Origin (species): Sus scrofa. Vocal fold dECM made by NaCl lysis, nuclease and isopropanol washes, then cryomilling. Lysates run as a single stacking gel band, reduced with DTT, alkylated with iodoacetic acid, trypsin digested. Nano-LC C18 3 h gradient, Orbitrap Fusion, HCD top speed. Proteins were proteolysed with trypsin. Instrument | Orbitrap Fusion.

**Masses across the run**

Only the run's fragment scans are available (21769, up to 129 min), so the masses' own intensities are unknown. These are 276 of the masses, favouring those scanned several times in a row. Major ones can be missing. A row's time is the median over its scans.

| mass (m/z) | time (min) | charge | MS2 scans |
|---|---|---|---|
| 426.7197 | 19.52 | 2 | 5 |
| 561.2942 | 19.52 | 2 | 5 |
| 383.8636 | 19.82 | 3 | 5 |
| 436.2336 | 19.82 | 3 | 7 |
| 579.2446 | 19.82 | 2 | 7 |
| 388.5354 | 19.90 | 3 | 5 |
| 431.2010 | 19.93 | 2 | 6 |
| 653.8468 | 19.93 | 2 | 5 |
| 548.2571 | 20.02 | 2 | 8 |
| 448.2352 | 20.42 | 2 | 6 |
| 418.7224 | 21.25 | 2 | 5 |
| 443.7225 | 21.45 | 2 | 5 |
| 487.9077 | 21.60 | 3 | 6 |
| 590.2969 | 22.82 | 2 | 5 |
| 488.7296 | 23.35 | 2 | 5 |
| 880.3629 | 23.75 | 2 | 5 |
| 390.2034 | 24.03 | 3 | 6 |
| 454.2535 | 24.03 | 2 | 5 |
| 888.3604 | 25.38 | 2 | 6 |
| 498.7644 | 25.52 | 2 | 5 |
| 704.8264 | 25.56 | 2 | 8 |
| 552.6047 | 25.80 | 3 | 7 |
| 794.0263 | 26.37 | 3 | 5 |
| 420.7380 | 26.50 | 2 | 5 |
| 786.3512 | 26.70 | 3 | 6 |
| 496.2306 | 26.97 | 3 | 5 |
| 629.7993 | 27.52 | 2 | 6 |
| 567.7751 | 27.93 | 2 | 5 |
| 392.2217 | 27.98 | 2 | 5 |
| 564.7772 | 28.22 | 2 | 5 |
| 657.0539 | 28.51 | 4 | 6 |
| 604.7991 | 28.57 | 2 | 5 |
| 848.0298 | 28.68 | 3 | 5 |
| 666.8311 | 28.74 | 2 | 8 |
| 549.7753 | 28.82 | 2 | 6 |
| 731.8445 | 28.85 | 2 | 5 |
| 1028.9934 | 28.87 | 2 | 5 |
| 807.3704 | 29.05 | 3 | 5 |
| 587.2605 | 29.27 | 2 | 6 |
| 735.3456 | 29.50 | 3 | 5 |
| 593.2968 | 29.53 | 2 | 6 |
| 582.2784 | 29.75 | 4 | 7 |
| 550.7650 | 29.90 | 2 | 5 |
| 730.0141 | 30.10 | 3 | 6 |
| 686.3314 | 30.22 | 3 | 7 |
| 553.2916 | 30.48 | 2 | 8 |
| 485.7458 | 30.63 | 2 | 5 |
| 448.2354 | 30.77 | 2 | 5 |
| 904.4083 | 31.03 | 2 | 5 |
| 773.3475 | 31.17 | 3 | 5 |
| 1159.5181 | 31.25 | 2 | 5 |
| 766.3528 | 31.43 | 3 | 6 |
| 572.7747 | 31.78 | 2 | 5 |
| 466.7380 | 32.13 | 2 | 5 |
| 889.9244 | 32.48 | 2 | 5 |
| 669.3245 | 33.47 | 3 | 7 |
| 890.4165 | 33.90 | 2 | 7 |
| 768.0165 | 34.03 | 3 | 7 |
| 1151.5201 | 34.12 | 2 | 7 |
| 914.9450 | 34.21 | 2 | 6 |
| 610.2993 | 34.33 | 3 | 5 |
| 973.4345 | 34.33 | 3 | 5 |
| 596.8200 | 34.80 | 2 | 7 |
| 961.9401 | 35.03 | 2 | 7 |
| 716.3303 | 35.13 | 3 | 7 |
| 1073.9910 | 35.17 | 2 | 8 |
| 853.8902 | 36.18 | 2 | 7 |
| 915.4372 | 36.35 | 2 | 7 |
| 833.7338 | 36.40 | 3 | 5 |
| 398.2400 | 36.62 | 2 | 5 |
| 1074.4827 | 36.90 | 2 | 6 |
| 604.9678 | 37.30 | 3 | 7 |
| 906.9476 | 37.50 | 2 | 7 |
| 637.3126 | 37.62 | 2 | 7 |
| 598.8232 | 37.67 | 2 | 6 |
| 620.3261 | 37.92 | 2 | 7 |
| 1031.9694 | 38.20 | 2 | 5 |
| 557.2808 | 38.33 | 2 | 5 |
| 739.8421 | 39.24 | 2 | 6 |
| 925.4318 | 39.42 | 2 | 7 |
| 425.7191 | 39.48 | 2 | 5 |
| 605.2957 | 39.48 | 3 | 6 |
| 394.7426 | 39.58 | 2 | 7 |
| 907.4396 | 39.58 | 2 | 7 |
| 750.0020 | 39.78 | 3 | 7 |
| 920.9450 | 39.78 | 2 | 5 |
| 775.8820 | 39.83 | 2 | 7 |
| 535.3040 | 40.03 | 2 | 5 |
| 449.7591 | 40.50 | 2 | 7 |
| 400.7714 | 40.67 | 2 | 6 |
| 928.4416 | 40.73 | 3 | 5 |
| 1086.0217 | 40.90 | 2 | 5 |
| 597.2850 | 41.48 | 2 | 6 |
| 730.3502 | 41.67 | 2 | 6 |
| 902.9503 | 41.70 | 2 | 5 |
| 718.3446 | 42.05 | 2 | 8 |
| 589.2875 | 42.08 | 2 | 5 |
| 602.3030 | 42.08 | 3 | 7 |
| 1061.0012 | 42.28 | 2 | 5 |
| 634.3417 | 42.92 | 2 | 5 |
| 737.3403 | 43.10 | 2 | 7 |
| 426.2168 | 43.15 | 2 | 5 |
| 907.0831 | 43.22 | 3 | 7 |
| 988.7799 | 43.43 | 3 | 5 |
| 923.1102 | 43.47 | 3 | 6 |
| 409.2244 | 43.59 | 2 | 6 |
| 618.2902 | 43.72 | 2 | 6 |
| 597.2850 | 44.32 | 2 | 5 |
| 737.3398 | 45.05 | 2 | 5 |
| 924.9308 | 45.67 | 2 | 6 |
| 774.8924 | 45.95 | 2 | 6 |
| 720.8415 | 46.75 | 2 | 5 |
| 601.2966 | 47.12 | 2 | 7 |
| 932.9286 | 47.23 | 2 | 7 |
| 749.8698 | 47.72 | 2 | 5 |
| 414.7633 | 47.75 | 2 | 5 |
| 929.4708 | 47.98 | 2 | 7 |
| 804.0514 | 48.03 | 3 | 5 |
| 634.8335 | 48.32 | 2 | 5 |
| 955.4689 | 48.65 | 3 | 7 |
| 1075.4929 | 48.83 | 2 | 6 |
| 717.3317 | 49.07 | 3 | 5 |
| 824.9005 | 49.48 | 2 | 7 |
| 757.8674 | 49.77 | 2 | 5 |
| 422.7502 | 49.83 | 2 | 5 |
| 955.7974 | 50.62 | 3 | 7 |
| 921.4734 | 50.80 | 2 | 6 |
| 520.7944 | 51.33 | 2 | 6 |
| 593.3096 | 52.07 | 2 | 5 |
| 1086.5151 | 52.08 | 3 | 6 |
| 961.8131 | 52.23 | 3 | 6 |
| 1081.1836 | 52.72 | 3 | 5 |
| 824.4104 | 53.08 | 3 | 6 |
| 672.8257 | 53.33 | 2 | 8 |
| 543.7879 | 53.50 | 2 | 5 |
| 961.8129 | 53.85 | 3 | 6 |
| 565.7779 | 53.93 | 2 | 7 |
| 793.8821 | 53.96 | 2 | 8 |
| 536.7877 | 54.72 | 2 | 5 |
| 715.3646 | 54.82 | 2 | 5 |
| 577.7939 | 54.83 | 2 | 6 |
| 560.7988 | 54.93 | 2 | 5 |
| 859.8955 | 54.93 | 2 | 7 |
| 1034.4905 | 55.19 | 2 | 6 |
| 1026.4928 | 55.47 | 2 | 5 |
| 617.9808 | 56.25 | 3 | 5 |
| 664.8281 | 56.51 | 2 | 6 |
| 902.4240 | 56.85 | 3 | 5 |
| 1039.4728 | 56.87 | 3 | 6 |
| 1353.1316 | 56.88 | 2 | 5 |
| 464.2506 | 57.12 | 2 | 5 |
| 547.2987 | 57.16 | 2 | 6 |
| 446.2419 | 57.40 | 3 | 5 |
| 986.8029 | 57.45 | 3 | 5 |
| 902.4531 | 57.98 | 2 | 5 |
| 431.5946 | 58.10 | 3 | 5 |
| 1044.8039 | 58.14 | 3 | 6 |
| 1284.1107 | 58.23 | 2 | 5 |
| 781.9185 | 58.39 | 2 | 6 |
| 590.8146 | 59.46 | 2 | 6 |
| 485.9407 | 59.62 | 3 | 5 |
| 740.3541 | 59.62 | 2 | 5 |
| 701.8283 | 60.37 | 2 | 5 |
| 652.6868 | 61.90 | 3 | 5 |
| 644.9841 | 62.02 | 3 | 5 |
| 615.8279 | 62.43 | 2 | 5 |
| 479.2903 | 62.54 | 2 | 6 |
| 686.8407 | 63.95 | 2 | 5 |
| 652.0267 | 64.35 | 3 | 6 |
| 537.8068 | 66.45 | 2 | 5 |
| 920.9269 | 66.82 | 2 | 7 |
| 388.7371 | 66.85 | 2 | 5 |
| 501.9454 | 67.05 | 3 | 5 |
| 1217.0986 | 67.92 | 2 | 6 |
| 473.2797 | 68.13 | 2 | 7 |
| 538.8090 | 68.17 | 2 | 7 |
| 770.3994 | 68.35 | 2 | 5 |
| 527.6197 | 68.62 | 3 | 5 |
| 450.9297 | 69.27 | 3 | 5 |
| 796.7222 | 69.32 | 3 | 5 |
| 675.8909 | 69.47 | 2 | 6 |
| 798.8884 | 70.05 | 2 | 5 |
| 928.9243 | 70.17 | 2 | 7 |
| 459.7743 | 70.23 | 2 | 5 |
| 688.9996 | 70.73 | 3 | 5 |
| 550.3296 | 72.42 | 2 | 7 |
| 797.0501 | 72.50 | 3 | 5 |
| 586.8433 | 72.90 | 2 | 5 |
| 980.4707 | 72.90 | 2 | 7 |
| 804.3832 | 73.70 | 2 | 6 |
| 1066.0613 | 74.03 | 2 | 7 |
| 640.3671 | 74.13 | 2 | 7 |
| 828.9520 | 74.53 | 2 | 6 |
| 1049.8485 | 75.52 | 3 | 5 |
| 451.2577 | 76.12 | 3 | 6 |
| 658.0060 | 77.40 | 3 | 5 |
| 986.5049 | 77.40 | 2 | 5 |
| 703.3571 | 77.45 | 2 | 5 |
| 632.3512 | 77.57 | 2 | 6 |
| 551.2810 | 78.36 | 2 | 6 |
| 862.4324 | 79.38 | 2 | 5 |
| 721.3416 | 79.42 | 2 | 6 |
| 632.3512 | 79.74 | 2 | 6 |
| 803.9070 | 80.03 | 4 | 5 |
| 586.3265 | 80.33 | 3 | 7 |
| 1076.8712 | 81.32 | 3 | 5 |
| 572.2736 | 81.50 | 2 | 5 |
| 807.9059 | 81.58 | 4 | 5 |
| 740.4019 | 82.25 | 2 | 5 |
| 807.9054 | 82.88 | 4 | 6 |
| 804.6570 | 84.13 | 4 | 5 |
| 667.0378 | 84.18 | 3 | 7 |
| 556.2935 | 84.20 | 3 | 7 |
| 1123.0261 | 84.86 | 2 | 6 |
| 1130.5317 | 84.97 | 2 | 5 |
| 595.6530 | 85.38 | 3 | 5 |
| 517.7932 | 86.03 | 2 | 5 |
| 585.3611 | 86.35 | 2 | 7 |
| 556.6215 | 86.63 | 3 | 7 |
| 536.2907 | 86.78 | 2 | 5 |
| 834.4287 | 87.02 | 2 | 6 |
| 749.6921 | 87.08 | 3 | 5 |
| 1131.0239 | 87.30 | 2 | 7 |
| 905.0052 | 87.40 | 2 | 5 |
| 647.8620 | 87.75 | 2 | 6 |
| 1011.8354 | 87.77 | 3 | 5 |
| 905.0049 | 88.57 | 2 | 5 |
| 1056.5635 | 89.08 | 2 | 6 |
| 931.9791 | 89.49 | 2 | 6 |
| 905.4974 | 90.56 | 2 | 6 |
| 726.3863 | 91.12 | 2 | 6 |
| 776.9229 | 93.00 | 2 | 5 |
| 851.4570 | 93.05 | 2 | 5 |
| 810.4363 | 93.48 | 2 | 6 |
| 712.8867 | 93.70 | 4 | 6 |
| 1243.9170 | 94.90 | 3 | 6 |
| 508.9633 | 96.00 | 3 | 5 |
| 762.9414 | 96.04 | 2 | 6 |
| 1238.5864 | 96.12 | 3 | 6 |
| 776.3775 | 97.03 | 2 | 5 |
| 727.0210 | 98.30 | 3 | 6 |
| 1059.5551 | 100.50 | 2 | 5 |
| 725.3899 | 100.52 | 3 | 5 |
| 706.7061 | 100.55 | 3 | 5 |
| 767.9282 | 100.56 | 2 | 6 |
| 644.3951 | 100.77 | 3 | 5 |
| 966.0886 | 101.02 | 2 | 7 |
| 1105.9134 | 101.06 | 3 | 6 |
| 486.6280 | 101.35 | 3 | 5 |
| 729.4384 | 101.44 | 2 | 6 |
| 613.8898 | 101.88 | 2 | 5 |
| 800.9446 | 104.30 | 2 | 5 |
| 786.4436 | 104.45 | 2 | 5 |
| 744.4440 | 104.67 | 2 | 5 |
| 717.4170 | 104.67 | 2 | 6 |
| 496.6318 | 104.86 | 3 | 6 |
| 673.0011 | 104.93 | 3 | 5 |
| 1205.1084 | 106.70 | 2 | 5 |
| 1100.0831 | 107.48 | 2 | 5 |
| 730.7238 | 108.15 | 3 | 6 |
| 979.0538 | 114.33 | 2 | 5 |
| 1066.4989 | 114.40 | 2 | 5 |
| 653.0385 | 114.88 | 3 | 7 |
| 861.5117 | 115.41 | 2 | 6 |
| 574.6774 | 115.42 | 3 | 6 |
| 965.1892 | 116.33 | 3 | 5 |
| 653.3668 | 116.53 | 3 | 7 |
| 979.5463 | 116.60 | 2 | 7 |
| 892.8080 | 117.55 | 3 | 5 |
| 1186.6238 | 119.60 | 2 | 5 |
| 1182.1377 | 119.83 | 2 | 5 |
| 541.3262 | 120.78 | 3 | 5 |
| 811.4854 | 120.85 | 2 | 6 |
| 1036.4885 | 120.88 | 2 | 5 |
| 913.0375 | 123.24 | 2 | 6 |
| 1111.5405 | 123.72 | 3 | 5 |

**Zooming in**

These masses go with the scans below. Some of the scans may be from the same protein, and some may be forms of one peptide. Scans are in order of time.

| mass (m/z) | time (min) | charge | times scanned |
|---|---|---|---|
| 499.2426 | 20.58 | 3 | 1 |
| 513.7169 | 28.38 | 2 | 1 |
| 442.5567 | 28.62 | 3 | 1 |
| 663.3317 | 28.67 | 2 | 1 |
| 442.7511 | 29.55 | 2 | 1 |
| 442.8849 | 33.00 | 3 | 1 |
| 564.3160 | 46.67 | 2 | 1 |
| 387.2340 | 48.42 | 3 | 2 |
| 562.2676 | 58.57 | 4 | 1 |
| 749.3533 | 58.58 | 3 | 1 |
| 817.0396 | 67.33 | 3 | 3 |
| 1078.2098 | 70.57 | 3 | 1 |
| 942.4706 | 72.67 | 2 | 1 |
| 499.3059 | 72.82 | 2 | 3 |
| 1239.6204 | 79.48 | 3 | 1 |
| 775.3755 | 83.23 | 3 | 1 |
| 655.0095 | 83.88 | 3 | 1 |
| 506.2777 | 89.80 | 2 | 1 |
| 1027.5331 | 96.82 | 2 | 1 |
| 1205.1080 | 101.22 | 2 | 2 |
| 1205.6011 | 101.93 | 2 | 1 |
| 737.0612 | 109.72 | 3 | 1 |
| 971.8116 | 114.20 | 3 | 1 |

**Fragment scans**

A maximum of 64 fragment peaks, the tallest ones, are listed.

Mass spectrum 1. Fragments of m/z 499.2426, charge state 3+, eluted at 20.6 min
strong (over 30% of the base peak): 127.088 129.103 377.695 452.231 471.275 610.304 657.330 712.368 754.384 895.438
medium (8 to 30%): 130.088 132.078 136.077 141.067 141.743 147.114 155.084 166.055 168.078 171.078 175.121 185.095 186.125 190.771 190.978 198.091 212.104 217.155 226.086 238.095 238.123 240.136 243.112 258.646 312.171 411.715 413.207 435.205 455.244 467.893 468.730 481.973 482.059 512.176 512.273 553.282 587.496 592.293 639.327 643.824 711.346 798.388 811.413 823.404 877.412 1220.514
ID: NQTEKPSTGTYNR (near certain, 99%)
From: Leiomodin-1 (A0A8D0QU34)
Ion assignments: 175.121 (y1); 452.231 (y3); 553.282 (y4); 610.304 (y5); 711.346 (y6); 798.388 (y7); 895.438 (y8); 512.273 (y9++); 243.112 (b2); 435.205 (y3-NH3); 592.293 (y5-H2O); 226.086 (b2-NH3); 136.077 (imm Y)

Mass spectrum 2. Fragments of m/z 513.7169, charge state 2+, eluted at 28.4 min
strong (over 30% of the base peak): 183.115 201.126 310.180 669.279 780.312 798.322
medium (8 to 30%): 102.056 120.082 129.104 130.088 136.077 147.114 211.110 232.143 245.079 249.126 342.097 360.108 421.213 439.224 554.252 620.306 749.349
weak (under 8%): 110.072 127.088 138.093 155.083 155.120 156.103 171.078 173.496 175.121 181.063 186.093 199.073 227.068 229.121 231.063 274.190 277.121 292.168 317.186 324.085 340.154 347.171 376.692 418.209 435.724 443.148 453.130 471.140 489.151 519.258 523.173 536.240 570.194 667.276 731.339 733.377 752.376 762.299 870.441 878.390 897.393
ID: EVEDDEYK (near certain, 99%)
From: Endoplasmin (HSP90B1, Q29092)
Ion assignments: 147.114 (y1); 310.180 (y2); 439.224 (y3); 554.252 (y4); 669.279 (y5); 798.322 (y6); 897.393 (y7); 229.121 (b2); 129.104 (y1-H2O); 130.088 (y1-NH3); 292.168 (y2-H2O); 421.213 (y3-H2O); 536.240 (y4-H2O); 780.312 (y6-H2O); 211.110 (b2-H2O); 340.154 (b3-H2O); 102.056 (a1); 201.126 (a2); 227.068 (internal ED-H2O); 231.063 (internal DD); 245.079 (internal ED); 342.097 (internal EDD-H2O); 360.108 (internal EDD); 489.151 (internal EDDE); 523.173 (internal DDEY); 136.077 (imm Y)

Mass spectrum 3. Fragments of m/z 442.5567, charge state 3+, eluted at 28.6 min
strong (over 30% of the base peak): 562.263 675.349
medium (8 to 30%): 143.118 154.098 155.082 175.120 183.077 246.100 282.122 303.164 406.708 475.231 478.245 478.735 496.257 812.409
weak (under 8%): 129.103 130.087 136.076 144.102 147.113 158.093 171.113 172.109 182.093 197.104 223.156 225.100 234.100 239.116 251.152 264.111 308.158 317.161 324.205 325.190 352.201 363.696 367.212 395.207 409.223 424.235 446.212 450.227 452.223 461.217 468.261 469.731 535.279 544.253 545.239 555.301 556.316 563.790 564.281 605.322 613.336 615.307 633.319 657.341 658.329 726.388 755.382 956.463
ID: QAGLGSHLSGNER (near certain, 99%)
From: Transforming growth factor-beta-induced protein ig-h3 (TGFBI, O11780)
Ion assignments: 175.120 (y1); 475.231 (y4); 562.263 (y5); 675.349 (y6); 812.409 (y7); 406.708 (y7++); 450.227 (y8++); 956.463 (y9); 478.735 (y9++); 535.279 (y10++); 563.790 (y11++); 158.093 (y1-NH3); 544.253 (y5-H2O); 545.239 (y5-NH3); 657.341 (y6-H2O); 469.731 (y9-H2O++); 182.093 (b2-H2O); 183.077 (b2-NH3); 239.116 (b3-H2O); 352.201 (b4-H2O); 409.223 (b5-H2O); 496.257 (b6-H2O); 633.319 (b7-H2O); 317.161 (b7-H2O++); 172.109 (a2); 143.118 (internal GL-CO); 171.113 (internal GL); 197.104 (internal SH-CO); 223.156 (internal HL-CO); 225.100 (internal SH); 251.152 (internal HL); 264.111 (internal GSH-H2O); 282.122 (internal GSH); 395.207 (internal LGSH)

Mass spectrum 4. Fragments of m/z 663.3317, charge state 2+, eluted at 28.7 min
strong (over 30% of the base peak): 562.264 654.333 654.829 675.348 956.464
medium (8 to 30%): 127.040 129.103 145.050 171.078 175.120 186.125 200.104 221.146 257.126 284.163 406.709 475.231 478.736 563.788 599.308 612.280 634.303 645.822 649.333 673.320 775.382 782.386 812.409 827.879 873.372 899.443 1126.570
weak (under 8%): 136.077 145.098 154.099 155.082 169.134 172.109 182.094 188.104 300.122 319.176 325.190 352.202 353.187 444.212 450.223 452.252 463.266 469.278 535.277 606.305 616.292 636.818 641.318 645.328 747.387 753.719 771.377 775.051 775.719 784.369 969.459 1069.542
Same neutral mass as scan 3, in a different charge state and at about the same time. Shared peaks include that scan's y6, y7, y7++, y8++, y9, y9++, y10++ and y11++.
ID: QAGLGSHLSGNER (near certain, 99%)
From: Transforming growth factor-beta-induced protein ig-h3 (TGFBI, O11780)
Ion assignments: 175.120 (y1); 475.231 (y4); 562.264 (y5); 675.348 (y6); 812.409 (y7); 406.709 (y7++); 899.443 (y8); 450.223 (y8++); 956.464 (y9); 478.736 (y9++); 1069.542 (y10); 535.277 (y10++); 1126.570 (y11); 563.788 (y11++); 599.308 (y12++); 200.104 (b2); 257.126 (b3); 182.094 (b2-H2O); 352.202 (b4-H2O); 353.187 (b4-NH3); 634.303 (b7-NH3); 747.387 (b8-NH3); 172.109 (a2); 654.333 (precursor-H2O++); 654.829 (precursor-NH3++)

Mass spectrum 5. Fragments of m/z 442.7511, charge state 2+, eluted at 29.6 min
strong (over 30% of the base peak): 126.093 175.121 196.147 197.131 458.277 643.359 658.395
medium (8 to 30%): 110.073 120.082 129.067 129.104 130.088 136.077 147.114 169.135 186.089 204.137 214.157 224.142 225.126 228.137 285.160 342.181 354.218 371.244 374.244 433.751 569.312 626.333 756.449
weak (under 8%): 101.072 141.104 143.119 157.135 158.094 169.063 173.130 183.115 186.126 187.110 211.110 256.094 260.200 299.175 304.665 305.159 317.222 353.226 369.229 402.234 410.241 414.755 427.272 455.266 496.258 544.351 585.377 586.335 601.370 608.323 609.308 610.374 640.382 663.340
ID: QIGQSPVR (near certain, 99%)
From: Lambda-crystallin homolog (CRYL1, Q8SQ26)
Ion assignments: 175.121 (y1); 371.244 (y3); 458.277 (y4); 586.335 (y5); 643.359 (y6); 756.449 (y7); 299.175 (b3); 158.094 (y1-NH3); 354.218 (y3-NH3); 569.312 (y5-NH3); 285.160 (y5-NH3++); 626.333 (y6-NH3); 224.142 (b2-H2O); 225.126 (b2-NH3); 496.258 (b5-H2O); 101.072 (a1); 214.157 (a2); 433.751 (precursor-H2O++)

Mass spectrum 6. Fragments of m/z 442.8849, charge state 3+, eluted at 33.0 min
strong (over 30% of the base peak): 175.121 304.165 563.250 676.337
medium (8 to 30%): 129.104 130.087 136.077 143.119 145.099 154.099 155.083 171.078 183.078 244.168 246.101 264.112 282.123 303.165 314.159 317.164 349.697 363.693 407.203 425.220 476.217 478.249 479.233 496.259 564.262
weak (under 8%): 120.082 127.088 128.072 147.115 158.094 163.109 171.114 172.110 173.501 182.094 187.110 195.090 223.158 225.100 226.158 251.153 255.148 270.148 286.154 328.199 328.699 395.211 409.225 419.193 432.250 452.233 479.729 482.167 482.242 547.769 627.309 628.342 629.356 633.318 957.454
Against scan 4, this peptide measures about 0.98 Da heavier. Recurring here: scan 4's y1. Shifted by that mass, divided by the ion's charge: that scan's y4 to 476.217, y5 to 563.250, y6 to 676.337, y7++ to 407.203, y9 to 957.454.
ID: QAGLGSHLSGN[Deamidated]ER (near certain, 99%)
From: Transforming growth factor-beta-induced protein ig-h3 (TGFBI, O11780)
Ion assignments: 175.121 (y1); 304.165 (y2); 419.193 (y3); 476.217 (y4); 563.250 (y5); 676.337 (y6); 407.203 (y7++); 957.454 (y9); 479.233 (y9++); 158.094 (y1-NH3); 286.154 (y2-H2O); 182.094 (b2-H2O); 183.078 (b2-NH3); 409.225 (b5-H2O); 496.259 (b6-H2O); 633.318 (b7-H2O); 317.164 (b7-H2O++); 172.110 (a2); 143.119 (internal GL-CO); 171.114 (internal GL); 223.158 (internal HL-CO); 225.100 (internal SH); 251.153 (internal HL); 264.112 (internal GSH-H2O); 282.123 (internal GSH); 395.211 (internal LGSH); 425.220 (internal SHLS)

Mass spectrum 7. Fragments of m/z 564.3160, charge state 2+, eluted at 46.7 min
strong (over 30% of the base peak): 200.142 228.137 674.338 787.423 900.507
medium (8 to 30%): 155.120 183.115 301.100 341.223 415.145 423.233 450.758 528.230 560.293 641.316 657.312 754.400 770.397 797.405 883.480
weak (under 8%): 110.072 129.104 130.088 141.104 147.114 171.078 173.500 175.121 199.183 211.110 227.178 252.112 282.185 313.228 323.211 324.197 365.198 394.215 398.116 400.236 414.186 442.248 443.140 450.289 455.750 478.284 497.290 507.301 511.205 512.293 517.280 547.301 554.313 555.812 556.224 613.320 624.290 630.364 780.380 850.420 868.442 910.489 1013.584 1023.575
ID: NLLLNHM[Dioxidation]IK (very likely, 90%)
From: Transforming growth factor-beta-induced protein ig-h3 (TGFBI, O11780)
Ion assignments: 147.114 (y1); 423.233 (y3); 560.293 (y4); 674.338 (y5); 787.423 (y6); 394.215 (y6++); 900.507 (y7); 450.758 (y7++); 1013.584 (y8); 507.301 (y8++); 228.137 (b2); 341.223 (b3); 868.442 (b7); 129.104 (y1-H2O); 130.088 (y1-NH3); 657.312 (y5-NH3); 770.397 (y6-NH3); 883.480 (y7-NH3); 442.248 (y7-NH3++); 211.110 (b2-NH3); 323.211 (b3-H2O); 324.197 (b3-NH3); 200.142 (a2); 313.228 (a3); 555.812 (precursor-NH3++); 199.183 (internal LL-CO); 227.178 (internal LL); 252.112 (internal NH); 301.100 (internal HM[Dioxidation]); 365.198 (internal LNH); 414.186 (internal HM[Dioxidation]I); 415.145 (internal NHM[Dioxidation]); 478.284 (internal LLNH); 528.230 (internal LNHM[Dioxidation]); 110.072 (imm H)

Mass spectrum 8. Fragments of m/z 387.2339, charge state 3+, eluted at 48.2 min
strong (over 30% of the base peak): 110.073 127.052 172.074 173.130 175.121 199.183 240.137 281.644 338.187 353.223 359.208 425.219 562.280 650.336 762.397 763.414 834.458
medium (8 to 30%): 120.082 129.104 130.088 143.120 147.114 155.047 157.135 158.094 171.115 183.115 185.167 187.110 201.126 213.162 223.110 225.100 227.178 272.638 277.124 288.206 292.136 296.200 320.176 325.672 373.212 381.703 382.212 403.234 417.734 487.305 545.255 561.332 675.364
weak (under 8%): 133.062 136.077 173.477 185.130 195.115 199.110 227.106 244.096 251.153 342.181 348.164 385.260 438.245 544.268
ID: LIVALM[Dioxidation]KPSR (very likely, 90%)
From: Annexin (A0A8D0ZKN2)
Ion assignments: 175.121 (y1); 359.208 (y3); 487.305 (y4); 650.336 (y5); 325.672 (y5++); 382.212 (y6++); 834.458 (y7); 417.734 (y7++); 227.178 (b2); 158.094 (y1-NH3); 342.181 (y3-NH3); 373.212 (y6-H2O++); 199.183 (a2); 348.164 (internal ALM[Dioxidation])

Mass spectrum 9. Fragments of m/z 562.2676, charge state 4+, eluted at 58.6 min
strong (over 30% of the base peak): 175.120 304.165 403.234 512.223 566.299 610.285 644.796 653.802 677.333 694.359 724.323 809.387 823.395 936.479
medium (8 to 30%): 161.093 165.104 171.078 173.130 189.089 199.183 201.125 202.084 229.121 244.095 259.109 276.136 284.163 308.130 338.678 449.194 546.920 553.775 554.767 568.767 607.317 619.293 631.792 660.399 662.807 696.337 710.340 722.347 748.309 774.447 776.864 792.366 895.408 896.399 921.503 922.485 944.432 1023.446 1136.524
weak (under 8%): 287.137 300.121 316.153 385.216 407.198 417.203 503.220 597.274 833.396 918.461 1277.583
ID: FQSSHHPSDITSLDQYVER (near certain, 99%)
From: Endoplasmin (HSP90B1, Q29092)
Ion assignments: 175.120 (y1); 304.165 (y2); 403.234 (y3); 566.299 (y4); 694.359 (y5); 809.387 (y6); 276.136 (b2); 724.323 (b6); 1023.446 (b9); 512.223 (b9++); 1136.524 (b10); 568.767 (b10++); 619.293 (b11++); 662.807 (b12++); 776.864 (b14++); 287.137 (y2-NH3); 677.333 (y5-NH3); 338.678 (y5-H2O++); 792.366 (y6-NH3); 259.109 (b2-NH3); 503.220 (b9-H2O++); 610.285 (b11-H2O++); 653.802 (b12-H2O++); 710.340 (b13-H2O++); 161.093 (internal TS-CO); 171.078 (internal TS-H2O); 173.130 (internal SL-CO); 189.089 (internal TS); 201.125 (internal SL); 229.121 (internal DI); 244.095 (internal DQ); 300.121 (internal PSD); 316.153 (internal SDI); 417.203 (internal SDIT); 449.194 (internal SSHH)

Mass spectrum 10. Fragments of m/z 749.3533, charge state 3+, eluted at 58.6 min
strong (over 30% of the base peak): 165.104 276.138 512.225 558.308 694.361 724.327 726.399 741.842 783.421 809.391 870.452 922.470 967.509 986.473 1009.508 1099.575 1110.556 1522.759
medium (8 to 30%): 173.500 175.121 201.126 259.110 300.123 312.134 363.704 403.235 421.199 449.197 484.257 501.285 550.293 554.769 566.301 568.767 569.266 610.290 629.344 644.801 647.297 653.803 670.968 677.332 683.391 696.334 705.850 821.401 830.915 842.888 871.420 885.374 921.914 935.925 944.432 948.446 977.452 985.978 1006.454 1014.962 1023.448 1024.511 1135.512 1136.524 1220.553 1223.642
The same neutral mass as scan 9, in a different charge state and at about the same time. Shared peaks include that scan's b9++, b10, b10++, y1, y3, y4, y5 and y6.
ID: FQSSHHPSDITSLDQYVER (near certain, 99%)
From: Endoplasmin (HSP90B1, Q29092)
Ion assignments: 175.121 (y1); 403.235 (y3); 566.301 (y4); 694.361 (y5); 809.391 (y6); 922.470 (y7); 1009.508 (y8); 1110.556 (y9); 1223.642 (y10); 1522.759 (y13); 985.978 (y17++); 276.138 (b2); 724.327 (b6); 1023.448 (b9); 512.225 (b9++); 1136.524 (b10); 568.767 (b10++); 677.332 (y5-NH3); 821.401 (y14-H2O++); 259.110 (b2-NH3); 1220.553 (b11-NH3); 610.290 (b11-H2O++); 653.803 (b12-H2O++); 696.334 (a6); 201.126 (internal SL); 300.123 (internal PSD); 312.134 (internal SSH); 449.197 (internal SSHH); 569.266 (b10++ isotope); 986.473 (y17++ isotope)

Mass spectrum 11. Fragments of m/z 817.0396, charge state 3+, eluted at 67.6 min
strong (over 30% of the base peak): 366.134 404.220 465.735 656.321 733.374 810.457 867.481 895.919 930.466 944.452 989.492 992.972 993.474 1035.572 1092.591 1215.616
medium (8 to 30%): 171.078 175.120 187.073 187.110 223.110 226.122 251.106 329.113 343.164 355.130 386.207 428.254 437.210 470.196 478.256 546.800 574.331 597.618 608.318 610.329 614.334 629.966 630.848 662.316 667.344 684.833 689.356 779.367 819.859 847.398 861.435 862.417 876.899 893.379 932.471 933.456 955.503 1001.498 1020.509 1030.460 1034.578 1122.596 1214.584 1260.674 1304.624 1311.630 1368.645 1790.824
ID: SYDVPPPP[Oxidation]M[Oxidation]EPDHPFYSNISK (long shot, 25%)
From: Phosphoglycerate mutase (PGAM1, A0A8D0Z3F2), if the peptide is right
Ion assignments: 955.503 (y8); 478.256 (y8++); 847.398 (y14++); 1790.824 (y15); 895.919 (y15++); 944.452 (y16++); 992.972 (y17++); 251.106 (b2); 366.134 (b3); 223.110 (a2); 993.474 (y17++ isotope)

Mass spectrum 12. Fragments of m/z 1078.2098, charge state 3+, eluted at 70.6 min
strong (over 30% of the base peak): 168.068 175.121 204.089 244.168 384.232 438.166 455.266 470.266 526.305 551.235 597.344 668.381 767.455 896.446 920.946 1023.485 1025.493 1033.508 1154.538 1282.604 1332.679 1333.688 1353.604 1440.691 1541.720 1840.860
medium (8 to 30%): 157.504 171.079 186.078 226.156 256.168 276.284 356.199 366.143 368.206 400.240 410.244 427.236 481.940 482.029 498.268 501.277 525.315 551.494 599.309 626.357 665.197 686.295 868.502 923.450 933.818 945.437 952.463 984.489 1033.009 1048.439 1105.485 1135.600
ID: AVAAAAAAAVTPTAIAAPTTTSAQEEPEAEPEPK (very likely, 90%)
From: Serine/arginine repetitive matrix protein 1 (SRRM1, A0A4X1VVL5)
Ion assignments: 244.168 (y2); 470.266 (y4); 599.309 (y5); 896.446 (y8); 1025.493 (y9); 1154.538 (y10); 1282.604 (y11); 1541.720 (y14); 1840.860 (y17); 920.946 (y17++); 384.232 (b5); 455.266 (b6); 526.305 (b7); 597.344 (b8); 668.381 (b9); 767.455 (b10); 868.502 (b11); 226.156 (y2-H2O); 256.168 (internal AIA)

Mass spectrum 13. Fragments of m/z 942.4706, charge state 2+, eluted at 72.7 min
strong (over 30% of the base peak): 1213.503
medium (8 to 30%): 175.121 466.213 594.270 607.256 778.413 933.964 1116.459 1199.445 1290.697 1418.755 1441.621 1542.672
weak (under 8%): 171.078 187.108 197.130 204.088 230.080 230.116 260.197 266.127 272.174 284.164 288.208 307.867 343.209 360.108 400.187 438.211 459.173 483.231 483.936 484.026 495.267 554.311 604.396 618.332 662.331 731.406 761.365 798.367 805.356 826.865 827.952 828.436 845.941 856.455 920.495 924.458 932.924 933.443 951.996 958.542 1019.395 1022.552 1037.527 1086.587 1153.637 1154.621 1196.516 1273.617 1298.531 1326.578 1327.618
ID: GGDVHQGFQNLLTEVNR (near certain, 99%)
From: Serpin B6 (SERPINB6, A0A286ZRF3)
Ion assignments: 175.121 (y1); 618.332 (y5); 731.406 (y6); 958.542 (y8); 1086.587 (y9); 1290.697 (y11); 1418.755 (y12); 778.413 (y13++); 827.952 (y14++); 230.080 (b3); 466.213 (b5); 594.270 (b6); 798.367 (b8); 933.964 (precursor-NH3++)

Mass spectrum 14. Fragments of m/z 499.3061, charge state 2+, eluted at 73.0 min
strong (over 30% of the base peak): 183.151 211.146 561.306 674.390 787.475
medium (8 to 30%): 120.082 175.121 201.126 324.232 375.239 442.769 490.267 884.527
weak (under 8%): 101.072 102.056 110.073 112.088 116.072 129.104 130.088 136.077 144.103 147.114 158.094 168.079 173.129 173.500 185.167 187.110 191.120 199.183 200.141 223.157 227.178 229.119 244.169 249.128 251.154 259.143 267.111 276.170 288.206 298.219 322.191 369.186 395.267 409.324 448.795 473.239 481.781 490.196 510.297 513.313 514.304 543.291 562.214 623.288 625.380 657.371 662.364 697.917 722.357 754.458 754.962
ID: IPLLADVTR (near certain, 99%)
From: Peroxiredoxin-2 (PRDX2, P52552)
Ion assignments: 175.121 (y1); 276.170 (y2); 375.239 (y3); 490.267 (y4); 561.306 (y5); 674.390 (y6); 787.475 (y7); 884.527 (y8); 442.769 (y8++); 211.146 (b2); 324.232 (b3); 158.094 (y1-NH3); 259.143 (y2-NH3); 473.239 (y4-NH3); 543.291 (y5-H2O); 183.151 (a2); 173.129 (internal VT-CO); 199.183 (internal LL-CO); 201.126 (internal VT); 227.178 (internal LL); 298.219 (internal LLA); 395.267 (internal PLLA); 510.297 (internal PLLAD); 112.088 (imm R-NH3)

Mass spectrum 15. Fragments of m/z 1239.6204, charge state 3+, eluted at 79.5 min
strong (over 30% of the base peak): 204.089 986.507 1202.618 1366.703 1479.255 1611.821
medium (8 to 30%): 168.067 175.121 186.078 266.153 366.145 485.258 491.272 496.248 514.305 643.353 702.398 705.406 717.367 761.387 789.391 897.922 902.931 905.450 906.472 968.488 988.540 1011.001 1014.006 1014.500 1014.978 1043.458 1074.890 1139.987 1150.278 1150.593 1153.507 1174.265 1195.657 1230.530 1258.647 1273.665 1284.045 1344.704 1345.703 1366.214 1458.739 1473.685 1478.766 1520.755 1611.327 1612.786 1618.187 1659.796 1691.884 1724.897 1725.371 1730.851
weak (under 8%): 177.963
ID: TPAPEPPAPGAPPKPADVPAQAGEEAAPSIFDEPLER (very likely, 90%)
From: Leiomodin-1 (A0A8D0QU34)
Ion assignments: 175.121 (y1); 514.305 (y4); 643.353 (y5); 905.450 (y7); 1202.618 (y10); 1273.665 (y11); 1344.704 (y12); 1659.796 (y15); 1730.851 (y16); 1014.006 (y19++); 1366.214 (y26++); 1478.766 (y29++); 1611.327 (y32++); 496.248 (b5); 761.387 (b8); 986.507 (b11); 968.488 (b11-H2O); 266.153 (internal PAP); 491.272 (internal PPAPGA); 1014.500 (y19++ isotope); 1345.703 (y12 isotope); 1611.821 (y32++ isotope)

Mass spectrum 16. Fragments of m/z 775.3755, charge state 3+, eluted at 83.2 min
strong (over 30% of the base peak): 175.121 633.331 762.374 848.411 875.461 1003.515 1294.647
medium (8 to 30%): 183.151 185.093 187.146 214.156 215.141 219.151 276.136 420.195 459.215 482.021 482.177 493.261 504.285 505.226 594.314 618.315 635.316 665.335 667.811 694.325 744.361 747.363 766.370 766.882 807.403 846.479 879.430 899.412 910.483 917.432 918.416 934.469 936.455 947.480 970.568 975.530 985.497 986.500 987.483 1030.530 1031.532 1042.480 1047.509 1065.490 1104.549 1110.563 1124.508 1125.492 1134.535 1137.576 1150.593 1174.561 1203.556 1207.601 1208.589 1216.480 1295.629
ID: VFDKYM[Dioxidation]TISGFQIEETIDR (likely, 80%)
From: Annexin (A0A8D0ZKN2), if the peptide is right
Ion assignments: 175.121 (y1); 504.285 (y4); 633.331 (y5); 762.374 (y6); 875.461 (y7); 1003.515 (y8); 1150.593 (y9); 1207.601 (y10); 1294.647 (y11); 917.432 (b7); 459.215 (b7++); 1174.561 (b10); 744.361 (y6-H2O); 985.497 (y8-H2O); 986.500 (y8-NH3); 493.261 (y8-H2O++); 899.412 (b7-H2O); 219.151 (a2); 187.146 (internal TI-CO); 215.141 (internal TI); 276.136 (internal FQ); 420.195 (internal SGFQ)

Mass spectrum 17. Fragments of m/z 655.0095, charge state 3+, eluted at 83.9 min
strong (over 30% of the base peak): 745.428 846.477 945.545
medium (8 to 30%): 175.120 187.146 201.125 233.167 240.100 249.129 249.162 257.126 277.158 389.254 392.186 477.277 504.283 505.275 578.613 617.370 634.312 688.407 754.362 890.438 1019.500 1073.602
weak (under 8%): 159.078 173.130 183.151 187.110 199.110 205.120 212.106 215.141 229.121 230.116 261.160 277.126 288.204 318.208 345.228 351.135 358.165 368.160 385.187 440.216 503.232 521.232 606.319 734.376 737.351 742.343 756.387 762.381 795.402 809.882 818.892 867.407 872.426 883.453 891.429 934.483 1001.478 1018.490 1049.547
ID: LYDIEQQQVTGALDTIR (near certain, 99%)
From: Lambda-crystallin homolog (CRYL1, Q8SQ26)
Ion assignments: 175.120 (y1); 288.204 (y2); 389.254 (y3); 504.283 (y4); 617.370 (y5); 688.407 (y6); 745.428 (y7); 846.477 (y8); 945.545 (y9); 1073.602 (y10); 277.158 (b2); 392.186 (b3); 505.275 (b4); 634.312 (b5); 762.381 (b6); 890.438 (b7); 1018.490 (b8); 872.426 (b7-H2O); 1001.478 (b8-NH3); 249.162 (a2); 477.277 (a4); 606.319 (a5); 734.376 (a6); 159.078 (internal TG); 173.130 (internal VT-CO); 187.146 (internal TI-CO); 201.125 (internal VT); 212.106 (internal TGA-H2O); 215.141 (internal TI); 229.121 (internal DI); 230.116 (internal TGA); 257.126 (internal QQ); 358.165 (internal DIE); 385.187 (internal QQQ); 521.232 (internal YDIE); 1019.500 (b8 isotope)

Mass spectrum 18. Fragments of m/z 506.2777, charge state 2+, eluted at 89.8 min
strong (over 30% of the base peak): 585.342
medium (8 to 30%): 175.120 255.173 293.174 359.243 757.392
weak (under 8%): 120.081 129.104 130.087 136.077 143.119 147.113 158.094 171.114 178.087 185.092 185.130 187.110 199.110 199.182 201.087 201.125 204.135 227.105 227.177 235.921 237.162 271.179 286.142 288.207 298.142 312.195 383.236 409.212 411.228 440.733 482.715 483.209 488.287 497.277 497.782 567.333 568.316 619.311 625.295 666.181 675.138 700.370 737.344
ID: [Formyl]-ILGDPEALR (very likely, 85%)
From: Transforming growth factor-beta-induced protein ig-h3 (TGFBI, O11780)
Ion assignments: 175.120 (y1); 288.207 (y2); 359.243 (y3); 488.287 (y4); 585.342 (y5); 293.174 (y5++); 700.370 (y6); 757.392 (y7); 255.173 (b2); 312.195 (b3); 158.094 (y1-NH3); 271.179 (y2-NH3); 567.333 (y5-H2O); 568.316 (y5-NH3); 237.162 (b2-H2O); 409.212 (b4-H2O); 227.177 (a2); 497.277 (precursor-H2O++); 143.119 (internal LG-CO); 171.114 (internal LG); 185.130 (internal AL); 199.110 (internal PE-CO); 201.087 (internal EA); 227.105 (internal PE); 286.142 (internal LGD); 298.142 (internal PEA); 411.228 (internal PEAL); 497.782 (precursor-H2O++ isotope)

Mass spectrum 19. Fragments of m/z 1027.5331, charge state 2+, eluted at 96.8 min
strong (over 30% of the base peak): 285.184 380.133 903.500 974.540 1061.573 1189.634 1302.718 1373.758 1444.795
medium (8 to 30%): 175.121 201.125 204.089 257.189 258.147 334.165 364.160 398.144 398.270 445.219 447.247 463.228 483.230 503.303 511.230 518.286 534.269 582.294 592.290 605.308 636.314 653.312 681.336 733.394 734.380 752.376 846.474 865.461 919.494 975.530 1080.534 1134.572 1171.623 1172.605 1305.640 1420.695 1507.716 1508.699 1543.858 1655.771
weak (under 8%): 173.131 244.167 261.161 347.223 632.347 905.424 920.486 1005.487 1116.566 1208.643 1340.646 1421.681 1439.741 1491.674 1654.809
ID: FSM[Dioxidation]LVAAIQSAGLTETLNR (very likely, 85%)
From: Transforming growth factor-beta-induced protein ig-h3 (TGFBI, O11780)
Ion assignments: 175.121 (y1); 503.303 (y4); 632.347 (y5); 733.394 (y6); 846.474 (y7); 903.500 (y8); 974.540 (y9); 1061.573 (y10); 1189.634 (y11); 1302.718 (y12); 1373.758 (y13); 1444.795 (y14); 1543.858 (y15); 398.144 (b3); 511.230 (b4); 681.336 (b6); 752.376 (b7); 865.461 (b8); 1171.623 (y11-H2O); 1172.605 (y11-NH3); 380.133 (b3-H2O); 592.290 (b5-H2O); 1134.572 (b11-NH3); 483.230 (a4); 364.160 (internal SM[Dioxidation]L); 463.228 (internal SM[Dioxidation]LV)

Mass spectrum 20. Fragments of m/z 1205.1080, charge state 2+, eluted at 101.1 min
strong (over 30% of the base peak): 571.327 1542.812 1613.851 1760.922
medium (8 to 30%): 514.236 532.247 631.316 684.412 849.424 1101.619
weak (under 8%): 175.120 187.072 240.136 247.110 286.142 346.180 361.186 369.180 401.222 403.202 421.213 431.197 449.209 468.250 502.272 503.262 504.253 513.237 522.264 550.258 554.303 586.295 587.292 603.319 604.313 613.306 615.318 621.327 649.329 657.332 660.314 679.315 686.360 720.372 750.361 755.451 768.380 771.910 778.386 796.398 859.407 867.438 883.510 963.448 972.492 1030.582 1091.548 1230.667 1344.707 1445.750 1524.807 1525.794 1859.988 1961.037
ID: EGVYTVFAPTNEAFQALPLGER (near certain, 99%)
From: Transforming growth factor-beta-induced protein ig-h3 (TGFBI, O11780)
Ion assignments: 175.120 (y1); 361.186 (y3); 571.327 (y5); 684.412 (y6); 755.451 (y7); 883.510 (y8); 1030.582 (y9); 1101.619 (y10); 1230.667 (y11); 1344.707 (y12); 1445.750 (y13); 1542.812 (y14); 771.910 (y14++); 1613.851 (y15); 1760.922 (y16); 1859.988 (y17); 1961.037 (y18); 187.072 (b2); 286.142 (b3); 449.209 (b4); 550.258 (b5); 649.329 (b6); 796.398 (b7); 867.438 (b8); 554.303 (y5-NH3); 1524.807 (y14-H2O); 1525.794 (y14-NH3); 431.197 (b4-H2O); 532.247 (b5-H2O); 631.316 (b6-H2O); 778.386 (b7-H2O); 849.424 (b8-H2O); 421.213 (a4); 522.264 (a5); 513.237 (internal PTNEA)

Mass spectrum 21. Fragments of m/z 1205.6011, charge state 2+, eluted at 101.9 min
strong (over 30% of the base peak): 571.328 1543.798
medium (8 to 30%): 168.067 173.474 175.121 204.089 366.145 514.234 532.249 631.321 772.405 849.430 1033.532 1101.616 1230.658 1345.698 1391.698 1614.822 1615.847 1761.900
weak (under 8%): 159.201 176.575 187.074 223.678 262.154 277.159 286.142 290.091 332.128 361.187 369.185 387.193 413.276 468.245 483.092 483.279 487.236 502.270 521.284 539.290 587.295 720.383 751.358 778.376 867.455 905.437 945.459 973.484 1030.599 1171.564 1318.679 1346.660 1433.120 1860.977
Compared with scan 20, this peptide measures about 0.99 Da heavier. Shared peaks include that scan's b2, b3, y1, y3, y5, y9, y10 and y11. Moved by the same mass, divided by the ion's charge: scan 20's y12 to 1345.698, y14 to 1543.798, y14++ to 772.405, y15 to 1614.822, y16 to 1761.900.
ID: EGVYTVFAPTN[Deamidated]EAFQALPLGER (very likely, 95%)
From: Transforming growth factor-beta-induced protein ig-h3 (TGFBI, O11780)
Ion assignments: 175.121 (y1); 361.187 (y3); 571.328 (y5); 1030.599 (y9); 1101.616 (y10); 1230.658 (y11); 1345.698 (y12); 1543.798 (y14); 772.405 (y14++); 1614.822 (y15); 1761.900 (y16); 1860.977 (y17); 187.074 (b2); 286.142 (b3); 532.249 (b5-H2O); 631.321 (b6-H2O); 778.376 (b7-H2O); 849.430 (b8-H2O)

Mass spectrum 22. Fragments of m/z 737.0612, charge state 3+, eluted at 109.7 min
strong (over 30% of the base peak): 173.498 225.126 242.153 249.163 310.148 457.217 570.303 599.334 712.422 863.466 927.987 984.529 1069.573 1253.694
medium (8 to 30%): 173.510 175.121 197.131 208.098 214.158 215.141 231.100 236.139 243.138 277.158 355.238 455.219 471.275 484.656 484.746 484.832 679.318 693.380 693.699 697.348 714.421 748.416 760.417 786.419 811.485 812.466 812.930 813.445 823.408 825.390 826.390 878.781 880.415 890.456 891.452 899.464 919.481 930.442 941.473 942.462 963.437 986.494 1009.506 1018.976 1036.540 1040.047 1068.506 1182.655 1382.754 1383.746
ID: LQLETEIEALKEELLFM[Dioxidation]K (very likely, 90%)
From: Keratin 18 (KRT18, A0A5G2RBD3) (or a close relative)
Ion assignments: 310.148 (y2); 457.217 (y3); 570.303 (y4); 941.473 (y7); 1069.573 (y8); 1182.655 (y9); 1253.694 (y10); 748.416 (y12++); 863.466 (y14++); 927.987 (y15++); 984.529 (y16++); 242.153 (b2); 355.238 (b3); 919.481 (y15-NH3++); 1040.047 (y17-NH3++); 225.126 (b2-NH3); 697.348 (b6-NH3); 214.158 (a2); 215.141 (internal LE-CO); 231.100 (internal ET); 243.138 (internal LE)

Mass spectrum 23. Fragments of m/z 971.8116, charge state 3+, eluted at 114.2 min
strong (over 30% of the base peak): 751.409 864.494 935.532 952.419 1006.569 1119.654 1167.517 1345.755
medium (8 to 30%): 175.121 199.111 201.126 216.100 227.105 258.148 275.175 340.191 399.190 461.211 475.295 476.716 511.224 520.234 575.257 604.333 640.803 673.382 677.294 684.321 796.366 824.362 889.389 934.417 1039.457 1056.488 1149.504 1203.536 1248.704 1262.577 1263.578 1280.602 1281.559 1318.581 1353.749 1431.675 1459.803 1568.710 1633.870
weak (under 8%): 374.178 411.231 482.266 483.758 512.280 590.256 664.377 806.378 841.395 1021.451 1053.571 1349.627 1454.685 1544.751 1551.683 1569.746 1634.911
ID: SPLM[Dioxidation]SEFQSQISSNPELAAIFESIQK (likely, 70%); alternatively PSLM[Dioxidation]SEFQSQISSNPELAAIFESIQK (long shot, 15%)
The order of two neighbouring residues is in doubt.
From: Cullin-associated NEDD8-dissociated protein 1 isoform 1 (A0A480K0D5), if the peptide is right
Ion assignments, assuming the first: 275.175 (y2); 475.295 (y4); 604.333 (y5); 751.409 (y6); 864.494 (y7); 935.532 (y8); 1006.569 (y9); 1119.654 (y10); 1248.704 (y11); 1345.755 (y12); 673.382 (y12++); 1459.803 (y13); 1633.870 (y15); 461.211 (b4); 677.294 (b6); 824.362 (b7); 952.419 (b8); 1039.457 (b9); 1167.517 (b10); 1280.602 (b11); 1568.710 (b14); 258.148 (y2-NH3); 664.377 (y12-H2O++); 934.417 (b8-H2O); 1021.451 (b9-H2O); 1149.504 (b10-H2O); 1262.577 (b11-H2O); 1263.578 (b11-NH3); 1349.627 (b12-H2O); 1551.683 (b14-NH3); 796.366 (a7); 199.111 (internal PE-CO); 201.126 (internal IS); 216.100 (internal QS); 227.105 (internal PE); 340.191 (internal PEL); 374.178 (internal PLM[Dioxidation]); 411.231 (internal PELA); 482.266 (internal PELAA); 590.256 (internal PLM[Dioxidation]SE)

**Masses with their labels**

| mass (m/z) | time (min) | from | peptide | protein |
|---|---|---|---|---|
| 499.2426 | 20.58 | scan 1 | NQTEKPSTGTYNR | Leiomodin-1 (A0A8D0QU34) |
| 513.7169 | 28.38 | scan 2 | EVEDDEYK | HSP90B1 |
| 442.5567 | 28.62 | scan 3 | QAGLGSHLSGNER | TGFBI |
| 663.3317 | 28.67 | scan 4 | QAGLGSHLSGNER | TGFBI |
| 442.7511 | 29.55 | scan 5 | QIGQSPVR | CRYL1 |
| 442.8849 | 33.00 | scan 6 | QAGLGSHLSGN[Deamidated]ER | TGFBI |
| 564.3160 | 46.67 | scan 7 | NLLLNHM[Dioxidation]IK | TGFBI |
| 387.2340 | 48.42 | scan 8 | LIVALM[Dioxidation]KPSR | Annexin (A0A8D0ZKN2) |
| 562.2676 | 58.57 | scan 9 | FQSSHHPSDITSLDQYVER | HSP90B1 |
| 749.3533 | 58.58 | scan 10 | FQSSHHPSDITSLDQYVER | HSP90B1 |
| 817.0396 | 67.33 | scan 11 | SYDVPPPP[Oxidation]M[Oxidation]EPDHPFYSNISK (only a guess) | PGAM1, if the peptide is right |
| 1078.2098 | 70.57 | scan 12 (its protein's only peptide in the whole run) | AVAAAAAAAVTPTAIAAPTTTSAQEEPEAEPEPK | SRRM1 (rests on one peptide) |
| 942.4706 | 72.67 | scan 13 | GGDVHQGFQNLLTEVNR | SERPINB6 |
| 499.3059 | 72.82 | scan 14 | IPLLADVTR | PRDX2 |
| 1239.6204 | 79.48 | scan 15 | TPAPEPPAPGAPPKPADVPAQAGEEAAPSIFDEPLER | Leiomodin-1 (A0A8D0QU34) |
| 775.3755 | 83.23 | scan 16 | VFDKYM[Dioxidation]TISGFQIEETIDR (uncertain) | Annexin (A0A8D0ZKN2), if the peptide is right |
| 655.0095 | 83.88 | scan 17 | LYDIEQQQVTGALDTIR | CRYL1 |
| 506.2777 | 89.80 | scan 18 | [Formyl]-ILGDPEALR | TGFBI |
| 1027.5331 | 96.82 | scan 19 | FSM[Dioxidation]LVAAIQSAGLTETLNR | TGFBI |
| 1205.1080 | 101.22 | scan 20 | EGVYTVFAPTNEAFQALPLGER | TGFBI |
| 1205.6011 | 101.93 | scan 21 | EGVYTVFAPTN[Deamidated]EAFQALPLGER | TGFBI |
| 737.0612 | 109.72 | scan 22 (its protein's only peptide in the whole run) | LQLETEIEALKEELLFM[Dioxidation]K | KRT18 (or a close relative) (rests on one peptide) |
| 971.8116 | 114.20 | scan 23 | SPLM[Dioxidation]SEFQSQISSNPELAAIFESIQK (uncertain) | Cullin-associated NEDD8-dissociated protein 1 isoform 1 (A0A480K0D5), if the peptide is right |

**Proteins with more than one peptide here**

- Scans 1 and 15: 2 peptides of Leiomodin-1 (A0A8D0QU34). These scans cover residues 53-65 and 285-321 of its 655 residues.
- Scans 2, 9 and 10: 2 peptides of Endoplasmin (HSP90B1, Q29092). These scans cover residues 349-356 and 512-530 of its 804 residues.
- Scans 3, 4, 6, 7, 18, 19, 20 and 21: 5 peptides of Transforming growth factor-beta-induced protein ig-h3 (TGFBI, O11780). These scans cover residues 296-304, 397-409, 433-441 and 515-555 of its 683 residues.
- Scans 5 and 17: 2 peptides of Lambda-crystallin homolog (CRYL1, Q8SQ26). These scans cover residues 37-53 and 181-188 of its 322 residues.